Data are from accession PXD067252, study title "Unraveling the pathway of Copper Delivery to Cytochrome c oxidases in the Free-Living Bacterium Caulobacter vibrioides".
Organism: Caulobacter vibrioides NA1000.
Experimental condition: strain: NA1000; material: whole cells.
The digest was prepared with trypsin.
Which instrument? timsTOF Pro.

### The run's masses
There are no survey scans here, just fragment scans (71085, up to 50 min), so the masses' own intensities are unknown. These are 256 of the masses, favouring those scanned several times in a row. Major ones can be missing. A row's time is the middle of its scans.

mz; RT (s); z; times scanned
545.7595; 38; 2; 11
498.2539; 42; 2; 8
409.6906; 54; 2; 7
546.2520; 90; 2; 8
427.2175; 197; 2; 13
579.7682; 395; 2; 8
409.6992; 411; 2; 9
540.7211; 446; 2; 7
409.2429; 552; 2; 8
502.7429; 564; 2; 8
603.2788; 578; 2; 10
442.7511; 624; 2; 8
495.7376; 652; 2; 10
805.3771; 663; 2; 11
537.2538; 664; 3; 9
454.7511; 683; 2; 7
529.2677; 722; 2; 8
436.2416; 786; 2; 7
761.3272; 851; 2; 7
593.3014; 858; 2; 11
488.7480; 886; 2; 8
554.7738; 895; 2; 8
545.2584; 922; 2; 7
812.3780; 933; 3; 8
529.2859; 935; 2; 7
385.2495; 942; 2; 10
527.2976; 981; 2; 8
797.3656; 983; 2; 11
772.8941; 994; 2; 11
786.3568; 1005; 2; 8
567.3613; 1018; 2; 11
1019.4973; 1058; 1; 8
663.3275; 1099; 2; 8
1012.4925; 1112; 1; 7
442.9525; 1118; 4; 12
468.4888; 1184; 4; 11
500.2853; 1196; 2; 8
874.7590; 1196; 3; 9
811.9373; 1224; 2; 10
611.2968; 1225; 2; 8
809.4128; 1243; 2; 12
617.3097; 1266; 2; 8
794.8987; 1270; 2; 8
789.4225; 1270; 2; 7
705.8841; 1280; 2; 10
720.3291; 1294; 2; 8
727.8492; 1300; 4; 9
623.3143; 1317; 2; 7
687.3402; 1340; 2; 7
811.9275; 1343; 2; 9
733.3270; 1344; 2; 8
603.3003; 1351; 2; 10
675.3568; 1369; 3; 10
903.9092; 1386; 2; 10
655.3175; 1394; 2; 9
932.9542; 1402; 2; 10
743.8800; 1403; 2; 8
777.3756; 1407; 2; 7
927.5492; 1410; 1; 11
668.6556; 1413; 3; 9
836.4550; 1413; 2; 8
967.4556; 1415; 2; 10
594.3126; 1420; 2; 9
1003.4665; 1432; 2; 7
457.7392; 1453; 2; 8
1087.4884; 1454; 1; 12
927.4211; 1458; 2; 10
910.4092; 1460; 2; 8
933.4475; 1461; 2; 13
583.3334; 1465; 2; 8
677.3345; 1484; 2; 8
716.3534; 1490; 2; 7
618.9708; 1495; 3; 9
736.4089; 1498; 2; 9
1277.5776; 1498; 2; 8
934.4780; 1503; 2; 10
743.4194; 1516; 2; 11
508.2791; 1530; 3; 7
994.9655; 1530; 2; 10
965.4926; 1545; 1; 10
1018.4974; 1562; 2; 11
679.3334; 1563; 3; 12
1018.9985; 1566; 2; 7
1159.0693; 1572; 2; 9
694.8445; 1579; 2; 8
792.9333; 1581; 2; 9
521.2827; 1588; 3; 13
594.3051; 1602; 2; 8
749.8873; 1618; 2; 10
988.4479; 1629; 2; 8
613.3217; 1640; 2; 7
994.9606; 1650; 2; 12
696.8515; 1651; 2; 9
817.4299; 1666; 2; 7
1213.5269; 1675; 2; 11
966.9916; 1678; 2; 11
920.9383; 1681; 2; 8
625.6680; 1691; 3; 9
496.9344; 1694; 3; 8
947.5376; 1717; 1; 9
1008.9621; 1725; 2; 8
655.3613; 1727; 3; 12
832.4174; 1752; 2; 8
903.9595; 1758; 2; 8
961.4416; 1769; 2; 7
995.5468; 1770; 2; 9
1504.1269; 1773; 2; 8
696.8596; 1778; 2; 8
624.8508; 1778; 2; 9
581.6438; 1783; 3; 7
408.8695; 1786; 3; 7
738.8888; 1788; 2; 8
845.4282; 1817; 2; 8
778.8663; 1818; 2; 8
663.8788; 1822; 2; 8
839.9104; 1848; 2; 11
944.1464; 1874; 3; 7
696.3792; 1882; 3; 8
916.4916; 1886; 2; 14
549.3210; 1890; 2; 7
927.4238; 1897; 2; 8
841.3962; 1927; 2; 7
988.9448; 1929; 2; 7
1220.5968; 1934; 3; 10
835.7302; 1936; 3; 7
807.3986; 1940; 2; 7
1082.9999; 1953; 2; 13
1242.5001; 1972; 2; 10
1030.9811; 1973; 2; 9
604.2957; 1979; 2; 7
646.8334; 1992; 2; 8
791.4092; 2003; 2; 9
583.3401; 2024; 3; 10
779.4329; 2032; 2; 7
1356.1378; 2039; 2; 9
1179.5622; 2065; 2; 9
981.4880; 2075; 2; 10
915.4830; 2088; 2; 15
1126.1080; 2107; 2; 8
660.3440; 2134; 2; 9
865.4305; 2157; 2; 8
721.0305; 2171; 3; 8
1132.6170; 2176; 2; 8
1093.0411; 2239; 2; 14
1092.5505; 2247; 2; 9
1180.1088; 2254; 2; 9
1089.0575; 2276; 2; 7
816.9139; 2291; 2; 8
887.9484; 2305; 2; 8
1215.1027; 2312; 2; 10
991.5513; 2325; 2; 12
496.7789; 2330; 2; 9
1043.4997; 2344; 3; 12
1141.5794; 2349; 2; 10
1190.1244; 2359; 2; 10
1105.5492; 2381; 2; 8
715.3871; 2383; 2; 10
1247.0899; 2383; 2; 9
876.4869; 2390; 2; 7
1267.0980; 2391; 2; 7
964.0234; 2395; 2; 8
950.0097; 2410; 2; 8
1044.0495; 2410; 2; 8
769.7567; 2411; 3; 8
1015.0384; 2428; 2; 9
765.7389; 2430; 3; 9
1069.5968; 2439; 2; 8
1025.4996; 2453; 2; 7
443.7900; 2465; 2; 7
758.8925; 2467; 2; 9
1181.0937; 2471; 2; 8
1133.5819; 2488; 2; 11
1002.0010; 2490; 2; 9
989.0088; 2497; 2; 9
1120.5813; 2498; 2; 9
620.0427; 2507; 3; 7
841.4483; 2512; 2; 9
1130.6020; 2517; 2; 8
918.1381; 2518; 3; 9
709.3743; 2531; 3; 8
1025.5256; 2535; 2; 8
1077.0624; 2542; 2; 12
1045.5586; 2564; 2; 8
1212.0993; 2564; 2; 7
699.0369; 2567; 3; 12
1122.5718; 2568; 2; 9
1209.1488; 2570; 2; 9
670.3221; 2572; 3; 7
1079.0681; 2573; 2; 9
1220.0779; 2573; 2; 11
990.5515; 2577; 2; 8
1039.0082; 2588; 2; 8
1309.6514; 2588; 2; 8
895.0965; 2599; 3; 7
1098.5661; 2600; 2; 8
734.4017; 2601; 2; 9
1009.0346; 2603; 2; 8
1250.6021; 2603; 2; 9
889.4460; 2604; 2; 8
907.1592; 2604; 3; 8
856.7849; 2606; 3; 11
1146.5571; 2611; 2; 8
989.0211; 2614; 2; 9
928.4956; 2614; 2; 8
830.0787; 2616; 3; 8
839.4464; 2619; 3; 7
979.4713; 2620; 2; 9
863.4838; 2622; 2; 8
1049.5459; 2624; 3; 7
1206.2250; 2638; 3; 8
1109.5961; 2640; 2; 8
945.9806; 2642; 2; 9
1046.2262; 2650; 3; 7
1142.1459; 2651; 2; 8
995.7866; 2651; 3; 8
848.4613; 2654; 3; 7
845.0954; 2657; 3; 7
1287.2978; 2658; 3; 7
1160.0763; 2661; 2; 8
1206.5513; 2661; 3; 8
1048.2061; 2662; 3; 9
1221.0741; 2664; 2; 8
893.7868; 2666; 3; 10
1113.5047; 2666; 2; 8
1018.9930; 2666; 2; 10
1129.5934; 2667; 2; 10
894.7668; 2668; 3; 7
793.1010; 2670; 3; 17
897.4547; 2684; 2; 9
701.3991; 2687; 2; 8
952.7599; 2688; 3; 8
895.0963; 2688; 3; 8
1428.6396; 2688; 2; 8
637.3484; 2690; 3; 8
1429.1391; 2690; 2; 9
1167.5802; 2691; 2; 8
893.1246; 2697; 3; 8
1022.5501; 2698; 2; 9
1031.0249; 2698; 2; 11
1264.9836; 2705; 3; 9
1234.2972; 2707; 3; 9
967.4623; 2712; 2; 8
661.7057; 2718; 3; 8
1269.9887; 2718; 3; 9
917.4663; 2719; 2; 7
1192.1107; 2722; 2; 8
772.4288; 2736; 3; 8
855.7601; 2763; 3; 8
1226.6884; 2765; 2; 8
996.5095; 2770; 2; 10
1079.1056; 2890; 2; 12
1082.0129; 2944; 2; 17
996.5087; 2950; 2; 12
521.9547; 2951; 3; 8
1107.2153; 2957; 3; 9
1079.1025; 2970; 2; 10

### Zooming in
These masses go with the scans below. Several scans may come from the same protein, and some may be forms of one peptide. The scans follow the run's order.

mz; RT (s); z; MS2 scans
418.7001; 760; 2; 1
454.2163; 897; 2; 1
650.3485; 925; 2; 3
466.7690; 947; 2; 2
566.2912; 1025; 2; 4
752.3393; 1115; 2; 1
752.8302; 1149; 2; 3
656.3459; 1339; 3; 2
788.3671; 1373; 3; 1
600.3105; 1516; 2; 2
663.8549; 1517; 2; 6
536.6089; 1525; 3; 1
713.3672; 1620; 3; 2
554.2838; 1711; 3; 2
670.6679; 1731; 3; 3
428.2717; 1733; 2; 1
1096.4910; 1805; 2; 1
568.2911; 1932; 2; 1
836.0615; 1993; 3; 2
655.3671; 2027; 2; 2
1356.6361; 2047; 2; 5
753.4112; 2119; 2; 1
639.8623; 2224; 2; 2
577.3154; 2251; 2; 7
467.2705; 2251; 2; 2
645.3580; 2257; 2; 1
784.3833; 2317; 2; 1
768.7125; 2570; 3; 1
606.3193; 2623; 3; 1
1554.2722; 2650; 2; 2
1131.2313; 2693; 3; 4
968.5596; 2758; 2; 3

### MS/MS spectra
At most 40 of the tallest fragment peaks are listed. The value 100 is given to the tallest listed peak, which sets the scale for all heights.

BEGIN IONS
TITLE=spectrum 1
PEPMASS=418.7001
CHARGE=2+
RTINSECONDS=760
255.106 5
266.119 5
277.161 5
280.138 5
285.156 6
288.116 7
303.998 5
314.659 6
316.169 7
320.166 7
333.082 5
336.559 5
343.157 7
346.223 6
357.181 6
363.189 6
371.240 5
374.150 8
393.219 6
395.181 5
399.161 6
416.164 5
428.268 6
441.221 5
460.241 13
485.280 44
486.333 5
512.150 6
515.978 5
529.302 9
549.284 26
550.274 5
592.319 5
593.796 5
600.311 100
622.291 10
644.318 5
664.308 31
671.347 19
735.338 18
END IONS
Assignment: TADGGIM[Oxidation]R
Assignment confidence: 0.90
Fragment annotation: 549.284 (y5), 664.308 (y6), 735.338 (y7), 288.116 (b3), 371.240 (y3-CH4SO), 485.280 (y5-CH4SO), 600.311 (y6-CH4SO), 671.347 (y7-CH4SO)

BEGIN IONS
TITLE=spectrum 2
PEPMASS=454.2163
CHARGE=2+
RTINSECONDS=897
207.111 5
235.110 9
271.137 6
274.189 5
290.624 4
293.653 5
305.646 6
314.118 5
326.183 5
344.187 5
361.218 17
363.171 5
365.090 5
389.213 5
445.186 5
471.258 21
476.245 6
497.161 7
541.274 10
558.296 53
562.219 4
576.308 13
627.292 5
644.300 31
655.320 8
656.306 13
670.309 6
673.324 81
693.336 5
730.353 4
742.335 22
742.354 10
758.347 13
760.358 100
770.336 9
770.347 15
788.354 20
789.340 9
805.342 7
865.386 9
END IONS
Assignment: not identified

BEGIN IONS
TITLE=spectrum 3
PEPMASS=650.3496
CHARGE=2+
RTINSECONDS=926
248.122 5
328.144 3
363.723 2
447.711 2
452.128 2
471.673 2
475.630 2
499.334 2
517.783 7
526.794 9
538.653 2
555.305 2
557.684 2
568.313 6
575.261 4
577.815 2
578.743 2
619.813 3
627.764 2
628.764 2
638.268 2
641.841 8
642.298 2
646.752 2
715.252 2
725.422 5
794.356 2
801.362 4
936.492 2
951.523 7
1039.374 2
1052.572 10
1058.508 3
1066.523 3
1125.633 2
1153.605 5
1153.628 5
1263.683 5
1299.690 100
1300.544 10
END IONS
Assignment: KLTRPEPETTQ
Assignment confidence: 0.99
Fragment annotation: 248.122 (y2), 575.261 (y5), 801.362 (y7), 1058.508 (y9), 499.334 (b4), 725.422 (b6), 951.523 (b8), 1052.572 (b9), 526.794 (b9^2+), 1153.628 (b10), 1153.605 (y10-H2O), 517.783 (b9-H2O^2+), 568.313 (b10-H2O^2+), 641.841 (p-NH3^2+), 1299.690 (p)

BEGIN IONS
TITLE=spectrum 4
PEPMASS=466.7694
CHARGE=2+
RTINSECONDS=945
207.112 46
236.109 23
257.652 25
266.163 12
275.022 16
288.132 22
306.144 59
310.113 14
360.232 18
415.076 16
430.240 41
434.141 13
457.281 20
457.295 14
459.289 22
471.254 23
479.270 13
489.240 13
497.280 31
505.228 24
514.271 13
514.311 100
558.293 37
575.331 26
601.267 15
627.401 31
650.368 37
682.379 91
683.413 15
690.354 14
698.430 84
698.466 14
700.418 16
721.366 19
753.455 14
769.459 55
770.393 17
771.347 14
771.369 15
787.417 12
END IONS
Assignment: YAALGPGKR
Assignment confidence: 0.99
Fragment annotation: 360.232 (y3), 457.295 (y4), 514.311 (y5), 627.401 (y6), 698.430 (y7), 769.459 (y8), 306.144 (b3), 497.280 (y5-NH3), 288.132 (b3-H2O), 207.112 (a2)

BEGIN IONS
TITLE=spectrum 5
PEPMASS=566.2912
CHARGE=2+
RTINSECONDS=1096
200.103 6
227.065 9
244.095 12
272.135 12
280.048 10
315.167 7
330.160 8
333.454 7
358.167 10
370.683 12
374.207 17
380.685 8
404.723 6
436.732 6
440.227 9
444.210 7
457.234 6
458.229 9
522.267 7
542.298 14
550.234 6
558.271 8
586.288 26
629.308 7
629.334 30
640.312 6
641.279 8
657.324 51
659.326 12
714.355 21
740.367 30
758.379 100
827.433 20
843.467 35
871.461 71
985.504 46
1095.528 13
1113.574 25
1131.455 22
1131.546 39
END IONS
Assignment: DRVSQATLNQ
Assignment confidence: 0.99
Fragment annotation: 374.207 (y3), 272.135 (b2), 458.229 (b4), 586.288 (b5), 657.324 (b6), 758.379 (b7), 871.461 (b8), 985.504 (b9), 244.095 (y2-NH3), 457.234 (y4-H2O), 440.227 (b4-H2O), 640.312 (b6-NH3), 740.367 (b7-H2O), 370.683 (b7-H2O^2+), 629.334 (a6), 843.467 (a8), 200.103 (internal-QA), 315.167 (internal-VSQ)

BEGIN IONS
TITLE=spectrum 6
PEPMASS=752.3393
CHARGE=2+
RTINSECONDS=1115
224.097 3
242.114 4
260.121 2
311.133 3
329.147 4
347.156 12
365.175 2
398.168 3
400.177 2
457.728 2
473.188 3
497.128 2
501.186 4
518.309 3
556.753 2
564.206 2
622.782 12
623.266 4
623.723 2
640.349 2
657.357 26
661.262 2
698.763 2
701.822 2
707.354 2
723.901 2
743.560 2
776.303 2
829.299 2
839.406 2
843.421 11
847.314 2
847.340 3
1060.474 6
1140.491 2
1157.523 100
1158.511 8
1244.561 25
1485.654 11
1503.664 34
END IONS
Assignment: TSASPGC[Carbamidomethyl]GEPNGELK
Assignment confidence: 0.90
Fragment annotation: 657.357 (y6), 843.421 (y8), 1060.474 (y10), 1157.523 (y11), 1244.561 (y12), 622.782 (y12^2+), 701.822 (y14^2+), 260.121 (b3), 347.156 (b4), 661.262 (b7), 1140.491 (y11-NH3), 242.114 (b3-H2O), 329.147 (b4-H2O), 398.168 (internal-GEPN)

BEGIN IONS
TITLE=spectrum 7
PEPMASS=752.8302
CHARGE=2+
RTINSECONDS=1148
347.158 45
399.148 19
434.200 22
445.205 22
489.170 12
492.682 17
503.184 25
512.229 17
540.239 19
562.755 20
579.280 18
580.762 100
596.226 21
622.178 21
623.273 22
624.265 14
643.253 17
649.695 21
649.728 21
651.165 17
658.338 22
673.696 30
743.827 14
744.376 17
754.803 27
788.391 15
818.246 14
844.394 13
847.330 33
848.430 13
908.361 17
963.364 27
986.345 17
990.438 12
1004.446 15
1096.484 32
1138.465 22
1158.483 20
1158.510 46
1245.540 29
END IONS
Relative to scan 6, the neutral mass is about 0.98 Da heavier. Shared peaks include that scan's b4. Moved by the same mass, divided by the ion's charge: scan 6's y6 to 658.338, y8 to 844.394, y11 to 1158.510, y12 to 1245.540, y12^2+ to 623.273.
Assignment: TSASPGC[Carbamidomethyl]GEPN[Deamidated]GELK
Assignment confidence: 0.55
Fragment annotation: 658.338 (y6), 844.394 (y8), 1004.446 (y9), 1158.510 (y11), 1245.540 (y12), 623.273 (y12^2+), 347.158 (b4), 847.330 (b9), 643.253 (b7-H2O), 743.827 (p-H2O^2+), 399.148 (internal-GEPN[Deamidated])

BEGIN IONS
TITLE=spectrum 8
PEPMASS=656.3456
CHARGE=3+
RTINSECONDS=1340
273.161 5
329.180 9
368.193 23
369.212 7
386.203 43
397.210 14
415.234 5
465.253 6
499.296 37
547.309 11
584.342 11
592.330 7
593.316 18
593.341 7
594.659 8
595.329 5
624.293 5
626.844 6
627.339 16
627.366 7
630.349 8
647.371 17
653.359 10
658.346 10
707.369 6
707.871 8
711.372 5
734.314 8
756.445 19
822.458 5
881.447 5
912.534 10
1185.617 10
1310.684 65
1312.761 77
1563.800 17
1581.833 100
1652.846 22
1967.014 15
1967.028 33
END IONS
Assignment: GEKAPAVETGDGVKEPLNR
Assignment confidence: 0.90
Fragment annotation: 499.296 (y4), 756.445 (y6), 912.534 (y8), 1185.617 (y11), 593.316 (y11^2+), 707.369 (y13^2+), 1581.833 (y15), 1652.846 (y16), 386.203 (b4), 653.359 (b7), 1563.800 (y15-H2O), 368.193 (b4-H2O), 465.253 (b5-H2O), 1967.014 (p), 329.180 (internal-EKA), 397.210 (internal-PAVE), 707.871 (y13^2+ 13C)

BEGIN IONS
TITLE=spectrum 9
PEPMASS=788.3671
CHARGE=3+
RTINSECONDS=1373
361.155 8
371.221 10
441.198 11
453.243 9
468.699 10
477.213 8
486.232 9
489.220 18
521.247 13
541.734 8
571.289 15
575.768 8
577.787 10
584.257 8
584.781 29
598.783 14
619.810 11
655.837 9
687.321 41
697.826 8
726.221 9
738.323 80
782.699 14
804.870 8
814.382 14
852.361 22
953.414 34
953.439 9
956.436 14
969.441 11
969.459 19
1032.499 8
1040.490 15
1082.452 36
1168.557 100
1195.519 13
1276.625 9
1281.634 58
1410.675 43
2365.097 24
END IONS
Assignment: TC[Carbamidomethyl]ARPTPGAGAQIETNPGNC[Carbamidomethyl]YK
Assignment confidence: 0.90
Fragment annotation: 584.257 (y4), 738.323 (y6), 852.361 (y7), 953.414 (y8), 477.213 (y8^2+), 1082.452 (y9), 541.734 (y9^2+), 1195.519 (y10), 697.826 (y12^2+), 489.220 (b4), 687.321 (b6), 969.459 (b10), 1040.490 (b11), 1168.557 (b12), 584.781 (b12^2+), 1281.634 (b13), 1410.675 (b14), 361.155 (y6-NH3^2+), 468.699 (y8-NH3^2+), 575.768 (b12-H2O^2+), 804.870 (b16-NH3^2+), 782.699 (p-NH3^3+)

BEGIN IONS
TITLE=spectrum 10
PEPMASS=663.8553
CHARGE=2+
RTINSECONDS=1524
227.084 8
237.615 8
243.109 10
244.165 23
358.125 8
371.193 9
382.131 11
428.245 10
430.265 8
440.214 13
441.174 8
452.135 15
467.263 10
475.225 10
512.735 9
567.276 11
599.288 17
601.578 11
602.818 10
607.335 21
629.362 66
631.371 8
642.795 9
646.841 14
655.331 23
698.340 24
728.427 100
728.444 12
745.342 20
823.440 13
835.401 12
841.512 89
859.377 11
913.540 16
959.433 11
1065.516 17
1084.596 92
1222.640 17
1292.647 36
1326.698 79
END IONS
Assignment: NQN[Deamidated]GAIVAQSVPK
Assignment confidence: 0.85
Fragment annotation: 244.165 (y2), 430.265 (y4), 629.362 (y6), 728.427 (y7), 841.512 (y8), 1084.596 (y11), 243.109 (b2), 698.340 (b7), 1326.698 (p)

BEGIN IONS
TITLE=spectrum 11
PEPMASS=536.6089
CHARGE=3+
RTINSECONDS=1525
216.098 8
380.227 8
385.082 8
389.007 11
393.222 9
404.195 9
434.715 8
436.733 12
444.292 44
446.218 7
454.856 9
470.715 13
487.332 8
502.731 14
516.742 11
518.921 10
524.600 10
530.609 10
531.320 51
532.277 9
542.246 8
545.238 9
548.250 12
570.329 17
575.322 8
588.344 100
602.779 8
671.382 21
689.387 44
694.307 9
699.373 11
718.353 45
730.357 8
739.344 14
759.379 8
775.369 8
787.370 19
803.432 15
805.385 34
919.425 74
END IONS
Assignment: LFREDGSNTGSGLVR
Assignment confidence: 0.90
Fragment annotation: 444.292 (y4), 531.320 (y5), 588.344 (y6), 689.387 (y7), 803.432 (y8), 718.353 (b6), 805.385 (b7), 919.425 (b8), 570.329 (y6-H2O), 671.382 (y7-H2O), 393.222 (y8-H2O^2+), 436.733 (y9-H2O^2+), 739.344 (y14-NH3^2+), 787.370 (b7-H2O), 530.609 (p-H2O^3+), 216.098 (internal-NT)

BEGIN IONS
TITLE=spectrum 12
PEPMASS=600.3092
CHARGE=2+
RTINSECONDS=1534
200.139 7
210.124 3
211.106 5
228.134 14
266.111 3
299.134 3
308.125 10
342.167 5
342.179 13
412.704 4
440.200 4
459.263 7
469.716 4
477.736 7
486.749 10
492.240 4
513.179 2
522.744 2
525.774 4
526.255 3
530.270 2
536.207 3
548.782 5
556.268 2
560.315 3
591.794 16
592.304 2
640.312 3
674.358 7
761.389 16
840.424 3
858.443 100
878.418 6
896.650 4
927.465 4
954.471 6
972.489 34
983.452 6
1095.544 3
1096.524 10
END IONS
Assignment: QVNPSNTGNIR
Assignment confidence: 0.99
Fragment annotation: 459.263 (y4), 560.315 (y5), 674.358 (y6), 761.389 (y7), 858.443 (y8), 972.489 (y9), 486.749 (y9^2+), 228.134 (b2), 342.179 (b3), 526.255 (b5), 640.312 (b6), 840.424 (y8-H2O), 954.471 (y9-H2O), 477.736 (y9-H2O^2+), 210.124 (b2-H2O), 211.106 (b2-NH3), 200.139 (a2), 591.794 (p-NH3^2+), 299.134 (internal-NPS)

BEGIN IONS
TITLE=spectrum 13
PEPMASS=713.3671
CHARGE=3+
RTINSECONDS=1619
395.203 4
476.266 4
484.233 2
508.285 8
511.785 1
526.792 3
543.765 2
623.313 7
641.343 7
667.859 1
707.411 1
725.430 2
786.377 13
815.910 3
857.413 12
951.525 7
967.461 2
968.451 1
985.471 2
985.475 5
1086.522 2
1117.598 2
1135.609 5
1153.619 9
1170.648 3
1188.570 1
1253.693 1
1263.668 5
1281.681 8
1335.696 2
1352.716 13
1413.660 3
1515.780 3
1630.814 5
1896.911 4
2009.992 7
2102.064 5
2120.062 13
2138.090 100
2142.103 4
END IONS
Relative to scan 3, this peptide measures about 838.39 Da heavier. The peaks in common include that scan's b6, b8, b9^2+ and b10. Shifted by that mass: that scan's y2 to 1086.522 (y9 here), y5 to 1413.660 (y12 here), y9 to 1896.911 (y16 here).
Assignment: KLTRPEPETTQAYDLGYR
Assignment confidence: 0.99
Fragment annotation: 395.203 (y3), 508.285 (y4), 623.313 (y5), 786.377 (y6), 857.413 (y7), 985.475 (y8), 1086.522 (y9), 543.765 (y9^2+), 1413.660 (y12), 1896.911 (y16), 2009.992 (y17), 725.430 (b6), 951.525 (b8), 476.266 (b8^2+), 526.792 (b9^2+), 1153.619 (b10), 1281.681 (b11), 641.343 (b11^2+), 1352.716 (b12), 1515.780 (b13), 1630.814 (b14), 815.910 (b14^2+), 967.461 (y8-H2O), 968.451 (y8-NH3), 484.233 (y8-H2O^2+), 1135.609 (b10-H2O), 1263.668 (b11-H2O), 1335.696 (b12-NH3), 667.859 (b12-H2O^2+), 1253.693 (a11), 2138.090 (p)

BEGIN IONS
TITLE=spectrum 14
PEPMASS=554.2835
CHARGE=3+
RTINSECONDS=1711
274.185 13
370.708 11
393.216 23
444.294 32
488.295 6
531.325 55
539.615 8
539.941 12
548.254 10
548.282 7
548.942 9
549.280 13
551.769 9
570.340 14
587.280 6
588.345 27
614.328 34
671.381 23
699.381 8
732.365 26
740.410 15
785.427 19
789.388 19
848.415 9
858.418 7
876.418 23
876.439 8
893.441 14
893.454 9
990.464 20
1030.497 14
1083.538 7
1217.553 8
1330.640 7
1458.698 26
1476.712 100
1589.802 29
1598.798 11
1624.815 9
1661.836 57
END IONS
Against scan 11, this peptide measures about 53.02 Da heavier. The peaks in common include that scan's y4, y5 and y6.
Assignment: ALFREDGSNT[Dehydrated]GSGLVR
Assignment confidence: 0.90
Fragment annotation: 274.185 (y2), 444.294 (y4), 531.325 (y5), 588.345 (y6), 671.381 (y7), 785.427 (y8), 393.216 (y8^2+), 587.280 (y12^2+), 1476.712 (y14), 1589.802 (y15), 488.295 (b4), 732.365 (b6), 789.388 (b7), 876.418 (b8), 990.464 (b9), 1217.553 (b12), 570.340 (y6-H2O), 1458.698 (y14-H2O), 858.418 (b8-H2O), 548.282 (p-H2O^3+)

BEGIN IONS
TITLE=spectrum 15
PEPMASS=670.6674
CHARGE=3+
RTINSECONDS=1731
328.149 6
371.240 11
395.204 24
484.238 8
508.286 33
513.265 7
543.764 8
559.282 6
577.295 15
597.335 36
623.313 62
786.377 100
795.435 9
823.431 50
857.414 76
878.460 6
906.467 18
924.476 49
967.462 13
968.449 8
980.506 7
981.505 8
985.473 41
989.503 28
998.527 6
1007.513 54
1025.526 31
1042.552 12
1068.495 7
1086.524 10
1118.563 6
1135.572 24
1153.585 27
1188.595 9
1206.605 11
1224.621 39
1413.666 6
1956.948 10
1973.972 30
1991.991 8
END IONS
Compared with scan 13, this peptide measures about 128.10 Da lighter. Recurring here: scan 13's y4, y5, y6, y7, y8, y9, y9^2+ and y12. Shifted by that mass, divided by the ion's charge: scan 13's b6 to 597.335 (b5 here), b8 to 823.431 (b7 here), b10 to 1025.526 (b9 here), b11 to 1153.585 (b10 here), b11^2+ to 577.295 (b10^2+ here).
Assignment: LTRPEPETTQAYDLGYR
Assignment confidence: 0.99
Fragment annotation: 395.204 (y3), 508.286 (y4), 623.313 (y5), 786.377 (y6), 857.414 (y7), 985.473 (y8), 1086.524 (y9), 543.764 (y9^2+), 1413.666 (y12), 371.240 (b3), 597.335 (b5), 823.431 (b7), 924.476 (b8), 1025.526 (b9), 513.265 (b9^2+), 1153.585 (b10), 577.295 (b10^2+), 1224.621 (b11), 967.462 (y8-H2O), 968.449 (y8-NH3), 484.238 (y8-H2O^2+), 906.467 (b8-H2O), 1007.513 (b9-H2O), 1135.572 (b10-H2O), 1206.605 (b11-H2O), 795.435 (a7), 328.149 (internal-PET)

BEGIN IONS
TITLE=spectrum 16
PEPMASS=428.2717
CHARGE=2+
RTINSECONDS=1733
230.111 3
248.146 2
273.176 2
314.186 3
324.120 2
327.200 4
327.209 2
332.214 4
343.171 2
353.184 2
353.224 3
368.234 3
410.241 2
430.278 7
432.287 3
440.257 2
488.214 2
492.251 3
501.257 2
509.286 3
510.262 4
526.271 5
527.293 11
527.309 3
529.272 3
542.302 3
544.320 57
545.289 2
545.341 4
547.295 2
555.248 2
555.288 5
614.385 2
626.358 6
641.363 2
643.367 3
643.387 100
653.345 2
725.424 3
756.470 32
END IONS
Assignment: VLVNVGVR
Assignment confidence: 0.99
Fragment annotation: 430.278 (y4), 544.320 (y5), 643.387 (y6), 756.470 (y7), 314.186 (y3-NH3), 527.293 (y5-NH3), 626.358 (y6-NH3), 327.200 (internal-LVN)

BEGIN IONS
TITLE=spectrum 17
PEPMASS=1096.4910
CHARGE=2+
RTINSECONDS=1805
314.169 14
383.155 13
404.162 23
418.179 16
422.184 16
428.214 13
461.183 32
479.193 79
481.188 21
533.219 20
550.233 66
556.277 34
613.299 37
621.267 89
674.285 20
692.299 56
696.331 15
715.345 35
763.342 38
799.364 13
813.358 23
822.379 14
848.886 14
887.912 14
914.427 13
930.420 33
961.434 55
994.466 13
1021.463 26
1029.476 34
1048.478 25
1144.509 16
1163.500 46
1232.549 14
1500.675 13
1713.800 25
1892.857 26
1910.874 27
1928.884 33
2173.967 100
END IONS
Assignment: VDVNQGTTDVDSPTAAAAGGTMN
Assignment confidence: 0.99
Fragment annotation: 479.193 (y5), 550.233 (y6), 621.267 (y7), 692.299 (y8), 763.342 (y9), 961.434 (y11), 1048.478 (y12), 1163.500 (y13), 314.169 (b3), 428.214 (b4), 556.277 (b5), 613.299 (b6), 930.420 (b9), 1029.476 (b10), 1144.509 (b11), 1500.675 (b15), 1713.800 (b18), 1928.884 (b21), 404.162 (y4-H2O), 461.183 (y5-H2O), 674.285 (y8-H2O), 696.331 (b7-H2O), 1910.874 (b21-H2O)

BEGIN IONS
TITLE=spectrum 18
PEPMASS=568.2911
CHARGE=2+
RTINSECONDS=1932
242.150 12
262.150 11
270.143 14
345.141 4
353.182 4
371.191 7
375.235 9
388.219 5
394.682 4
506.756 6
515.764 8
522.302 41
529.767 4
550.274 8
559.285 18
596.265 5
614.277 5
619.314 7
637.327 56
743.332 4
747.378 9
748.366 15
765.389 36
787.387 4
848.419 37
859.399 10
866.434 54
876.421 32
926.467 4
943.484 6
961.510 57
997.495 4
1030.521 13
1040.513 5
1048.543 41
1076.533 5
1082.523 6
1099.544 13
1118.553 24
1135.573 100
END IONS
Assignment: SSIT[Dehydrated]QDFISR
Assignment confidence: 0.85
Fragment annotation: 262.150 (y2), 375.235 (y3), 522.302 (y4), 637.327 (y5), 765.389 (y6), 848.419 (y7), 961.510 (y8), 1048.543 (y9), 371.191 (b4), 614.277 (b6), 619.314 (y5-H2O), 747.378 (y6-H2O), 748.366 (y6-NH3), 1030.521 (y9-H2O), 515.764 (y9-H2O^2+), 270.143 (b3-H2O), 353.182 (b4-H2O), 596.265 (b6-H2O), 743.332 (b7-H2O), 559.285 (p-H2O^2+), 1135.573 (p)

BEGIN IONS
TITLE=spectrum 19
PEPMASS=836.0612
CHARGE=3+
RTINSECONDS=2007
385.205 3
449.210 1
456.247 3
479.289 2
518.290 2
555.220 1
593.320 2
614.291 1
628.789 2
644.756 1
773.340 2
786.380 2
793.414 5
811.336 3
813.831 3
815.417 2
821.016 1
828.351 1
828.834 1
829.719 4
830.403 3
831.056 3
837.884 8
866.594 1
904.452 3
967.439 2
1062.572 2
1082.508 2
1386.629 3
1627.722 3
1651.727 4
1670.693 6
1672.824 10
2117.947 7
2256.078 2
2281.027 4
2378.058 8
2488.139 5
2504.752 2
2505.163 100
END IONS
Assignment: KPYNDFGVTVEGQYGEEN[Deamidated]FRR
Assignment confidence: 0.55
Fragment annotation: 593.320 (y4), 628.789 (y10^2+), 2117.947 (y18), 2281.027 (y19), 2378.058 (y20)

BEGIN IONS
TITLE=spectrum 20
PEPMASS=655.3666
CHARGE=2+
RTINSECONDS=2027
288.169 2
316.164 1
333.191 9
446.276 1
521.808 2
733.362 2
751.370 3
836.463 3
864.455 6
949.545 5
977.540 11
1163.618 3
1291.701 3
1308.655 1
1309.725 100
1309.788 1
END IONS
Assignment: RYGVTSSLIWK
Assignment confidence: 0.90
Fragment annotation: 333.191 (y2), 446.276 (y3), 751.370 (b7), 864.455 (b8), 977.540 (b9), 1163.618 (b10), 316.164 (y2-NH3), 733.362 (b7-H2O), 836.463 (a8), 949.545 (a9), 1309.725 (p)

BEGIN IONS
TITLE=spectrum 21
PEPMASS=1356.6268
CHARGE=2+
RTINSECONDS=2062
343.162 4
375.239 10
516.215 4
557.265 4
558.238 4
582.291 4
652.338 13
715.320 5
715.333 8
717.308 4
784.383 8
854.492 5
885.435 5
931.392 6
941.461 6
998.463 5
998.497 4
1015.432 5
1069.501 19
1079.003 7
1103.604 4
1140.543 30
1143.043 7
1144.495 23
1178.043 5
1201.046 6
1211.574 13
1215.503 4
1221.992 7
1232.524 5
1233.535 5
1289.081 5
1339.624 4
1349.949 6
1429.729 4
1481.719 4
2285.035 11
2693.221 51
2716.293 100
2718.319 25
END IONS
Assignment: VDVNQ[Deamidated]GTTDVDSPTAAAAGGTMNYVTR
Assignment confidence: 0.70
Lower-ranked matches: VDVN[Deamidated]QGTTDVDSPTAAAAGGTMNYVTR (confidence 0.25)
Fragment annotation, assuming the first: 375.239 (y3), 652.338 (y5), 941.461 (y8), 998.463 (y9), 1069.501 (y10), 1140.543 (y11), 1211.574 (y12), 784.383 (y16^2+), 2285.035 (y23), 1143.043 (y23^2+), 557.265 (b5), 715.320 (b7), 931.392 (b9), 1232.524 (b12), 1215.503 (b12-NH3), 343.162 (internal-VNQ[Deamidated]), 1233.535 (b12 13C)

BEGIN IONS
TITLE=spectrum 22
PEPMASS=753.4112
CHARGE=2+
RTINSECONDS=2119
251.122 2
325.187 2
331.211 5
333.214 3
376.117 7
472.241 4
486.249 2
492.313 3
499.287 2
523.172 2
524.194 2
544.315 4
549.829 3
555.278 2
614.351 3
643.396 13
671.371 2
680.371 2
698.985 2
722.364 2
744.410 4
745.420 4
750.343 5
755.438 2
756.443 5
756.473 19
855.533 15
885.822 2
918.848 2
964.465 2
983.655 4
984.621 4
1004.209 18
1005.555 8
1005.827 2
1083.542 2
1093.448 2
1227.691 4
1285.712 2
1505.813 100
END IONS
Relative to scan 16, this peptide measures about 650.28 Da heavier. Shared peaks include scan 16's y5, y6 and y7.
Assignment: FMEDKVLVNVGVR
Assignment confidence: 0.99
Fragment annotation: 331.211 (y3), 544.315 (y5), 643.396 (y6), 756.473 (y7), 855.533 (y8), 492.313 (y9^2+), 549.829 (y10^2+), 1227.691 (y11), 614.351 (y11^2+), 523.172 (b4), 750.343 (b6), 671.371 (y12-NH3^2+), 251.122 (a2), 744.410 (p-H2O^2+), 376.117 (internal-MED)

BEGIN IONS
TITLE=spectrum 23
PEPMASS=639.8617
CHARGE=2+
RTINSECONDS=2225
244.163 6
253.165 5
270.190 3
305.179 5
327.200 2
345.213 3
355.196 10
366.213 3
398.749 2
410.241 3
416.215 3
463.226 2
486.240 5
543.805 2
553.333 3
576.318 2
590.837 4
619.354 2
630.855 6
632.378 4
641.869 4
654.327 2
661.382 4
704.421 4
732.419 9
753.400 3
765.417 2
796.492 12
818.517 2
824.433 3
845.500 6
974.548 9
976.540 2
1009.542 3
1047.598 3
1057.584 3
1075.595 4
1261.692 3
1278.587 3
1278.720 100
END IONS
Assignment: LRPFFALETGK
Assignment confidence: 0.99
Fragment annotation: 305.179 (y3), 765.417 (y7), 1009.542 (y9), 270.190 (b2), 661.382 (b5), 732.419 (b6), 845.500 (b7), 974.548 (b8), 1075.595 (b9), 416.215 (y4-H2O), 253.165 (b2-NH3), 1057.584 (b9-H2O), 704.421 (a6), 1047.598 (a9), 630.855 (p-H2O^2+), 1278.720 (p), 576.318 (internal-PFFAL)

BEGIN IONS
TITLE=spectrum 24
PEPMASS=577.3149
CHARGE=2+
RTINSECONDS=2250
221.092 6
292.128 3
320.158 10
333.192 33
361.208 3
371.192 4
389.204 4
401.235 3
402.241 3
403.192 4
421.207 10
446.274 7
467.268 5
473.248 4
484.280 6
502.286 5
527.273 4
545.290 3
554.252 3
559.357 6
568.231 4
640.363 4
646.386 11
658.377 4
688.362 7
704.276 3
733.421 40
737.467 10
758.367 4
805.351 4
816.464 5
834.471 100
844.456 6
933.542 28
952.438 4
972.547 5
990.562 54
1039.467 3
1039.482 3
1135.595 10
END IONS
Assignment: YGVTSSLIWK
Assignment confidence: 0.99
Fragment annotation: 333.192 (y2), 446.274 (y3), 559.357 (y4), 646.386 (y5), 733.421 (y6), 834.471 (y7), 933.542 (y8), 467.268 (y8^2+), 990.562 (y9), 221.092 (b2), 320.158 (b3), 421.207 (b4), 816.464 (y7-H2O), 972.547 (y9-H2O), 403.192 (b4-H2O), 389.204 (internal-TSSL), 401.235 (internal-SSLI)

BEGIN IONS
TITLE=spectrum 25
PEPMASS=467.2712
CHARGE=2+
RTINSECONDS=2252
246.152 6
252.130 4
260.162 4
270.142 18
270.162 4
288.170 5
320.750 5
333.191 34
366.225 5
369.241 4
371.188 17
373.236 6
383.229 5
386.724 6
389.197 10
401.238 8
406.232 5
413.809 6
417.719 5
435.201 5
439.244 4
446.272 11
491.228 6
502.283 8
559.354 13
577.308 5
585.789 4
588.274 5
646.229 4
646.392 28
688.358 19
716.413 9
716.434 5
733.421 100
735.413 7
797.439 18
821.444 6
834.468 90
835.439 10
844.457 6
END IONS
Against scan 24, the neutral mass is about 220.09 Da lighter. The peaks in common include scan 24's y2, y3, y4, y5, y6 and y7.
Assignment: VTSSLIWK
Assignment confidence: 0.99
Fragment annotation: 333.191 (y2), 446.272 (y3), 559.354 (y4), 646.392 (y5), 733.421 (y6), 834.468 (y7), 270.142 (b3-H2O), 260.162 (a3), 401.238 (internal-SSLI)

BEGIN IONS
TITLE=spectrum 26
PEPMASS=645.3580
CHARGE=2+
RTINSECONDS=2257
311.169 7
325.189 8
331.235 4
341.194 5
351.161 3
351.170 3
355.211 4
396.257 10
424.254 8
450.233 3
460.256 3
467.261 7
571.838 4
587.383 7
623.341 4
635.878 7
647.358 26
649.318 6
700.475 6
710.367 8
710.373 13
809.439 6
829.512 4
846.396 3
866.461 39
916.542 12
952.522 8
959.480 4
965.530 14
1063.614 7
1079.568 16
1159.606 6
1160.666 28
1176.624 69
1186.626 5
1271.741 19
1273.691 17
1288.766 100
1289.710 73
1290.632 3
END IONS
Assignment: LPNVGVSYELAK
Assignment confidence: 0.99
Fragment annotation: 331.235 (y3), 623.341 (y5), 710.373 (y6), 809.439 (y7), 866.461 (y8), 965.530 (y9), 1079.568 (y10), 1176.624 (y11), 325.189 (b3), 424.254 (b4), 959.480 (b9), 1159.606 (y11-NH3), 396.257 (a4), 1289.710 (p), 311.169 (internal-PNV), 467.261 (internal-PNVGV)

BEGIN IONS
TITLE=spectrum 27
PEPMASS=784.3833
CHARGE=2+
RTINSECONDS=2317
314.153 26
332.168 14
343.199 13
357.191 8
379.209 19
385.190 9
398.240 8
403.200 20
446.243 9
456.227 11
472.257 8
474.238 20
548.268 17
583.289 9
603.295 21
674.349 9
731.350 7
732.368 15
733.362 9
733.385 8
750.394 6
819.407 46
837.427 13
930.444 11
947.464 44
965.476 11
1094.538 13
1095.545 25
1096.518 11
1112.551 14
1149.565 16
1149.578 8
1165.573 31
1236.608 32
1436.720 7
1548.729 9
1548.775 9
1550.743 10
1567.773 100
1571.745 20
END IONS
Assignment: unknown

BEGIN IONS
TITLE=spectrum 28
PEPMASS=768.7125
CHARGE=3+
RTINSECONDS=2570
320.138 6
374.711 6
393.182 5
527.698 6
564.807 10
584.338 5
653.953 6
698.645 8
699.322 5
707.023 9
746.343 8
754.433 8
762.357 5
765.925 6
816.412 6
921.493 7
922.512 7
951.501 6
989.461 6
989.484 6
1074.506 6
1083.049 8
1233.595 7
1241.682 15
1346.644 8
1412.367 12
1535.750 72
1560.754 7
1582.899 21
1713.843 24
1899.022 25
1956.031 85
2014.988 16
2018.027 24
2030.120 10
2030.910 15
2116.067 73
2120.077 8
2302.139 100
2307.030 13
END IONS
Assignment: GMC[Carbamidomethyl]GGQMIDLLGVRDDLGAVAR
Assignment confidence: 0.90
Fragment annotation: 816.412 (y8), 564.807 (y11^2+), 1241.682 (y12), 1582.899 (y15), 921.493 (y17^2+), 1899.022 (y18), 1956.031 (y19), 2116.067 (y20)

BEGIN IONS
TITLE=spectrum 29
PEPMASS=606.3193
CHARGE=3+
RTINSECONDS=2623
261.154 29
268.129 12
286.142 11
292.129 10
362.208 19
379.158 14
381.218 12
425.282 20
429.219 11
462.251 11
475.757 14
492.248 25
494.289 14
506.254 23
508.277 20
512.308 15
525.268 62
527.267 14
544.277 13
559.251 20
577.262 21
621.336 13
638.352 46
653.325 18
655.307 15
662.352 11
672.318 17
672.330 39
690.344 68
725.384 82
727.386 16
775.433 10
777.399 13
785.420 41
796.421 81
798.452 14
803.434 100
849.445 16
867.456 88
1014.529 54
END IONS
Assignment: YQSPTILFAASLYTNK
Assignment confidence: 0.99
Fragment annotation: 261.154 (y2), 362.208 (y3), 525.268 (y4), 638.352 (y5), 725.384 (y6), 796.421 (y7), 867.456 (y8), 1014.529 (y9), 292.129 (b2), 379.158 (b3), 577.262 (b5), 690.344 (b6), 803.434 (b7), 849.445 (y8-H2O), 559.251 (b5-H2O), 672.330 (b6-H2O), 785.420 (b7-H2O), 662.352 (a6), 775.433 (a7), 268.129 (internal-SPT-H2O), 286.142 (internal-SPT), 492.248 (internal-LYTN)

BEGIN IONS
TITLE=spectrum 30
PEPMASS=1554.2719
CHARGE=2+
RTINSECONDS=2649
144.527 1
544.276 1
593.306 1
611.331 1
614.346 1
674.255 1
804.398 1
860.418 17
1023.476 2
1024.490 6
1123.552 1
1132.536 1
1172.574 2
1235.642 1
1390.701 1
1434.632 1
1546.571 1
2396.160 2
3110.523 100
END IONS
Assignment: GSALTGGLDLNGDGDTLDTVLVYGPNTTNTR
Assignment confidence: 0.60
Fragment annotation: 860.418 (y8), 1023.476 (y9), 1235.642 (y11), 544.276 (b7)

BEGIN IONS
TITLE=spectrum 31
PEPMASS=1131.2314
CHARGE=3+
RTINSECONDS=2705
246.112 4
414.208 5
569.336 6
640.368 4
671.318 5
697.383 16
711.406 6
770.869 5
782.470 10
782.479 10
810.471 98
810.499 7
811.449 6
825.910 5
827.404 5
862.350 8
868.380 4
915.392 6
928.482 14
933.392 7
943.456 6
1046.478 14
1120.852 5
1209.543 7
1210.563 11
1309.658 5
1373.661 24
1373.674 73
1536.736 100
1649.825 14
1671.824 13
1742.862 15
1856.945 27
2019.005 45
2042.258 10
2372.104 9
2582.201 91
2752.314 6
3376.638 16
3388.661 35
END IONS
Assignment: VALLQDGIPLN[Deamidated]DSGNYAIYPNQQMDSELIAK
Assignment confidence: 0.45
Lower-ranked matches: VALLQDGIPLNDSGN[Deamidated]YAIYPNQQMDSELIAK (confidence 0.40)
Fragment annotation, assuming the first: 1373.674 (y12), 1536.736 (y13), 1649.825 (y14), 2582.201 (y23), 2752.314 (y25), 640.368 (b6), 697.383 (b7), 810.471 (b8), 1671.824 (b16), 1742.862 (b17), 2019.005 (b19), 782.479 (a8)

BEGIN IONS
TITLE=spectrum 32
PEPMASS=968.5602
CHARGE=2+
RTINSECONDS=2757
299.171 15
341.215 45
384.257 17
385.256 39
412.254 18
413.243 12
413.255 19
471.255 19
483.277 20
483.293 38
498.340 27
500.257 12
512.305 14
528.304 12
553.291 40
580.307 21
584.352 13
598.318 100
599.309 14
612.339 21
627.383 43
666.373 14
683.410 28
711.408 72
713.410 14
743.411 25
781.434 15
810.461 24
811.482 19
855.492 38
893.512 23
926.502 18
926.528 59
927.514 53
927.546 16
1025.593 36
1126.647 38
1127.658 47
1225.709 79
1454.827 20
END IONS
Assignment: IVQAADIVTVALDELLPR
Assignment confidence: 0.99
Fragment annotation: 385.256 (y3), 498.340 (y4), 627.383 (y5), 855.492 (y7), 926.528 (y8), 1025.593 (y9), 1126.647 (y10), 1225.709 (y11), 341.215 (b3), 412.254 (b4), 483.293 (b5), 598.318 (b6), 711.408 (b7), 810.461 (b8), 580.307 (b6-H2O), 893.512 (b9-H2O), 384.257 (a4), 683.410 (a7), 299.171 (internal-VQA), 1127.658 (y10 13C)

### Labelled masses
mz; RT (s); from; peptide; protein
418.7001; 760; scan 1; TADGGIM[Oxidation]R; TonB-dependent receptor (A0A0H3C4Q2)
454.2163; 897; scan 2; no label; -
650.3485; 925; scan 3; KLTRPEPETTQ; TonB-dependent receptor (A0A0H3C4Q2)
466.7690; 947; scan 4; YAALGPGKR; Dimethylallyltransferase/geranyltranstransferase (A0A0H3C9P5)
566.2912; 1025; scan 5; DRVSQATLNQ; TonB-dependent receptor (A0A0H3C4Q2)
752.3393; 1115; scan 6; TSASPGC[Carbamidomethyl]GEPNGELK; Peptidoglycan-associated outer membrane lipoprotein (A0A0H3C7T2)
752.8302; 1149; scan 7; TSASPGC[Carbamidomethyl]GEPN[Deamidated]GELK (uncertain); Peptidoglycan-associated outer membrane lipoprotein (A0A0H3C7T2), if the peptide is right
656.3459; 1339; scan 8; GEKAPAVETGDGVKEPLNR; Peptidoglycan-associated outer membrane lipoprotein (A0A0H3C7T2)
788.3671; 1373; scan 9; TC[Carbamidomethyl]ARPTPGAGAQIETNPGNC[Carbamidomethyl]YK; TonB-dependent receptor (A0A0H3C4Q2)
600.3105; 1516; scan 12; QVNPSNTGNIR; a variant or close relative of TonB-dependent receptor (A0A0H3C4Q2)
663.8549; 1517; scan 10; NQN[Deamidated]GAIVAQSVPK; TonB-dependent receptor (A0A0H3C4Q2)
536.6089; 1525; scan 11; LFREDGSNTGSGLVR; TonB-dependent receptor (A0A0H3C4Q2)
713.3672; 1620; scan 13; KLTRPEPETTQAYDLGYR; TonB-dependent receptor (A0A0H3C4Q2)
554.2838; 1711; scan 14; ALFREDGSNT[Dehydrated]GSGLVR; TonB-dependent receptor (A0A0H3C4Q2)
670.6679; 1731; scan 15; LTRPEPETTQAYDLGYR; TonB-dependent receptor (A0A0H3C4Q2)
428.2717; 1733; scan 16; VLVNVGVR; TonB-dependent receptor (A0A0H3C4Q2)
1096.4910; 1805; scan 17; VDVNQGTTDVDSPTAAAAGGTMN; TonB-dependent receptor (A0A0H3C4Q2)
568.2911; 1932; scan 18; SSIT[Dehydrated]QDFISR; TonB-dependent receptor (A0A0H3C4Q2)
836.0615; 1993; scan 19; KPYNDFGVTVEGQYGEEN[Deamidated]FRR (uncertain); TonB-dependent receptor (A0A0H3C4Q2), if the peptide is right
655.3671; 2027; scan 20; RYGVTSSLIWK; TonB-dependent receptor (A0A0H3C4Q2)
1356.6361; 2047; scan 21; VDVNQ[Deamidated]GTTDVDSPTAAAAGGTMNYVTR (site uncertain); TonB-dependent receptor (A0A0H3C4Q2)
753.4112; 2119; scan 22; FMEDKVLVNVGVR; TonB-dependent receptor (A0A0H3C4Q2)
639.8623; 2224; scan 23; LRPFFALETGK; Dimethylallyltransferase/geranyltranstransferase (A0A0H3C9P5)
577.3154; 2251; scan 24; YGVTSSLIWK; TonB-dependent receptor (A0A0H3C4Q2)
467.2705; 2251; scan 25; VTSSLIWK; TonB-dependent receptor (A0A0H3C4Q2)
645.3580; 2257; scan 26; LPNVGVSYELAK; TonB-dependent receptor (A0A0H3C4Q2)
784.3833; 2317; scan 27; no label; -
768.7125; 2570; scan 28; GMC[Carbamidomethyl]GGQMIDLLGVRDDLGAVAR; Dimethylallyltransferase/geranyltranstransferase (A0A0H3C9P5)
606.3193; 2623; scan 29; YQSPTILFAASLYTNK; TonB-dependent receptor (A0A0H3C4Q2)
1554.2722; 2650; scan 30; GSALTGGLDLNGDGDTLDTVLVYGPNTTNTR (uncertain); TonB-dependent receptor (A0A0H3C4Q2), if the peptide is right
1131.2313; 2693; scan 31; VALLQDGIPLN[Deamidated]DSGNYAIYPNQQMDSELIAK (site uncertain); TonB-dependent receptor (A0A0H3C4Q2)
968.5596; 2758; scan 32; IVQAADIVTVALDELLPR; Dimethylallyltransferase/geranyltranstransferase (A0A0H3C9P5)

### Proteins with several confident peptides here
- Scans 1, 3, 5, 9, 10, 11, 12, 13, 14, 15, 16, 17, 18, 20, 21, 22, 24, 25, 26, 29 and 31: 21 peptides of TonB-dependent receptor (CCNA_00210, A0A0H3C4Q2) or of its close relatives. Scans 19 and 30 may belong here too.
- Scans 4, 23, 28 and 32: 4 peptides of Dimethylallyltransferase/geranyltranstransferase (CCNA_02150, A0A0H3C9P5). These scans cover residues 8-25, 39-58 and 153-174 of its 294 residues.
- Scans 6 and 8: 2 peptides of Peptidoglycan-associated outer membrane lipoprotein (CCNA_00784, A0A0H3C7T2). These scans cover residues 112-126 and 380-398 of its 407 residues. Scan 7 may belong here too.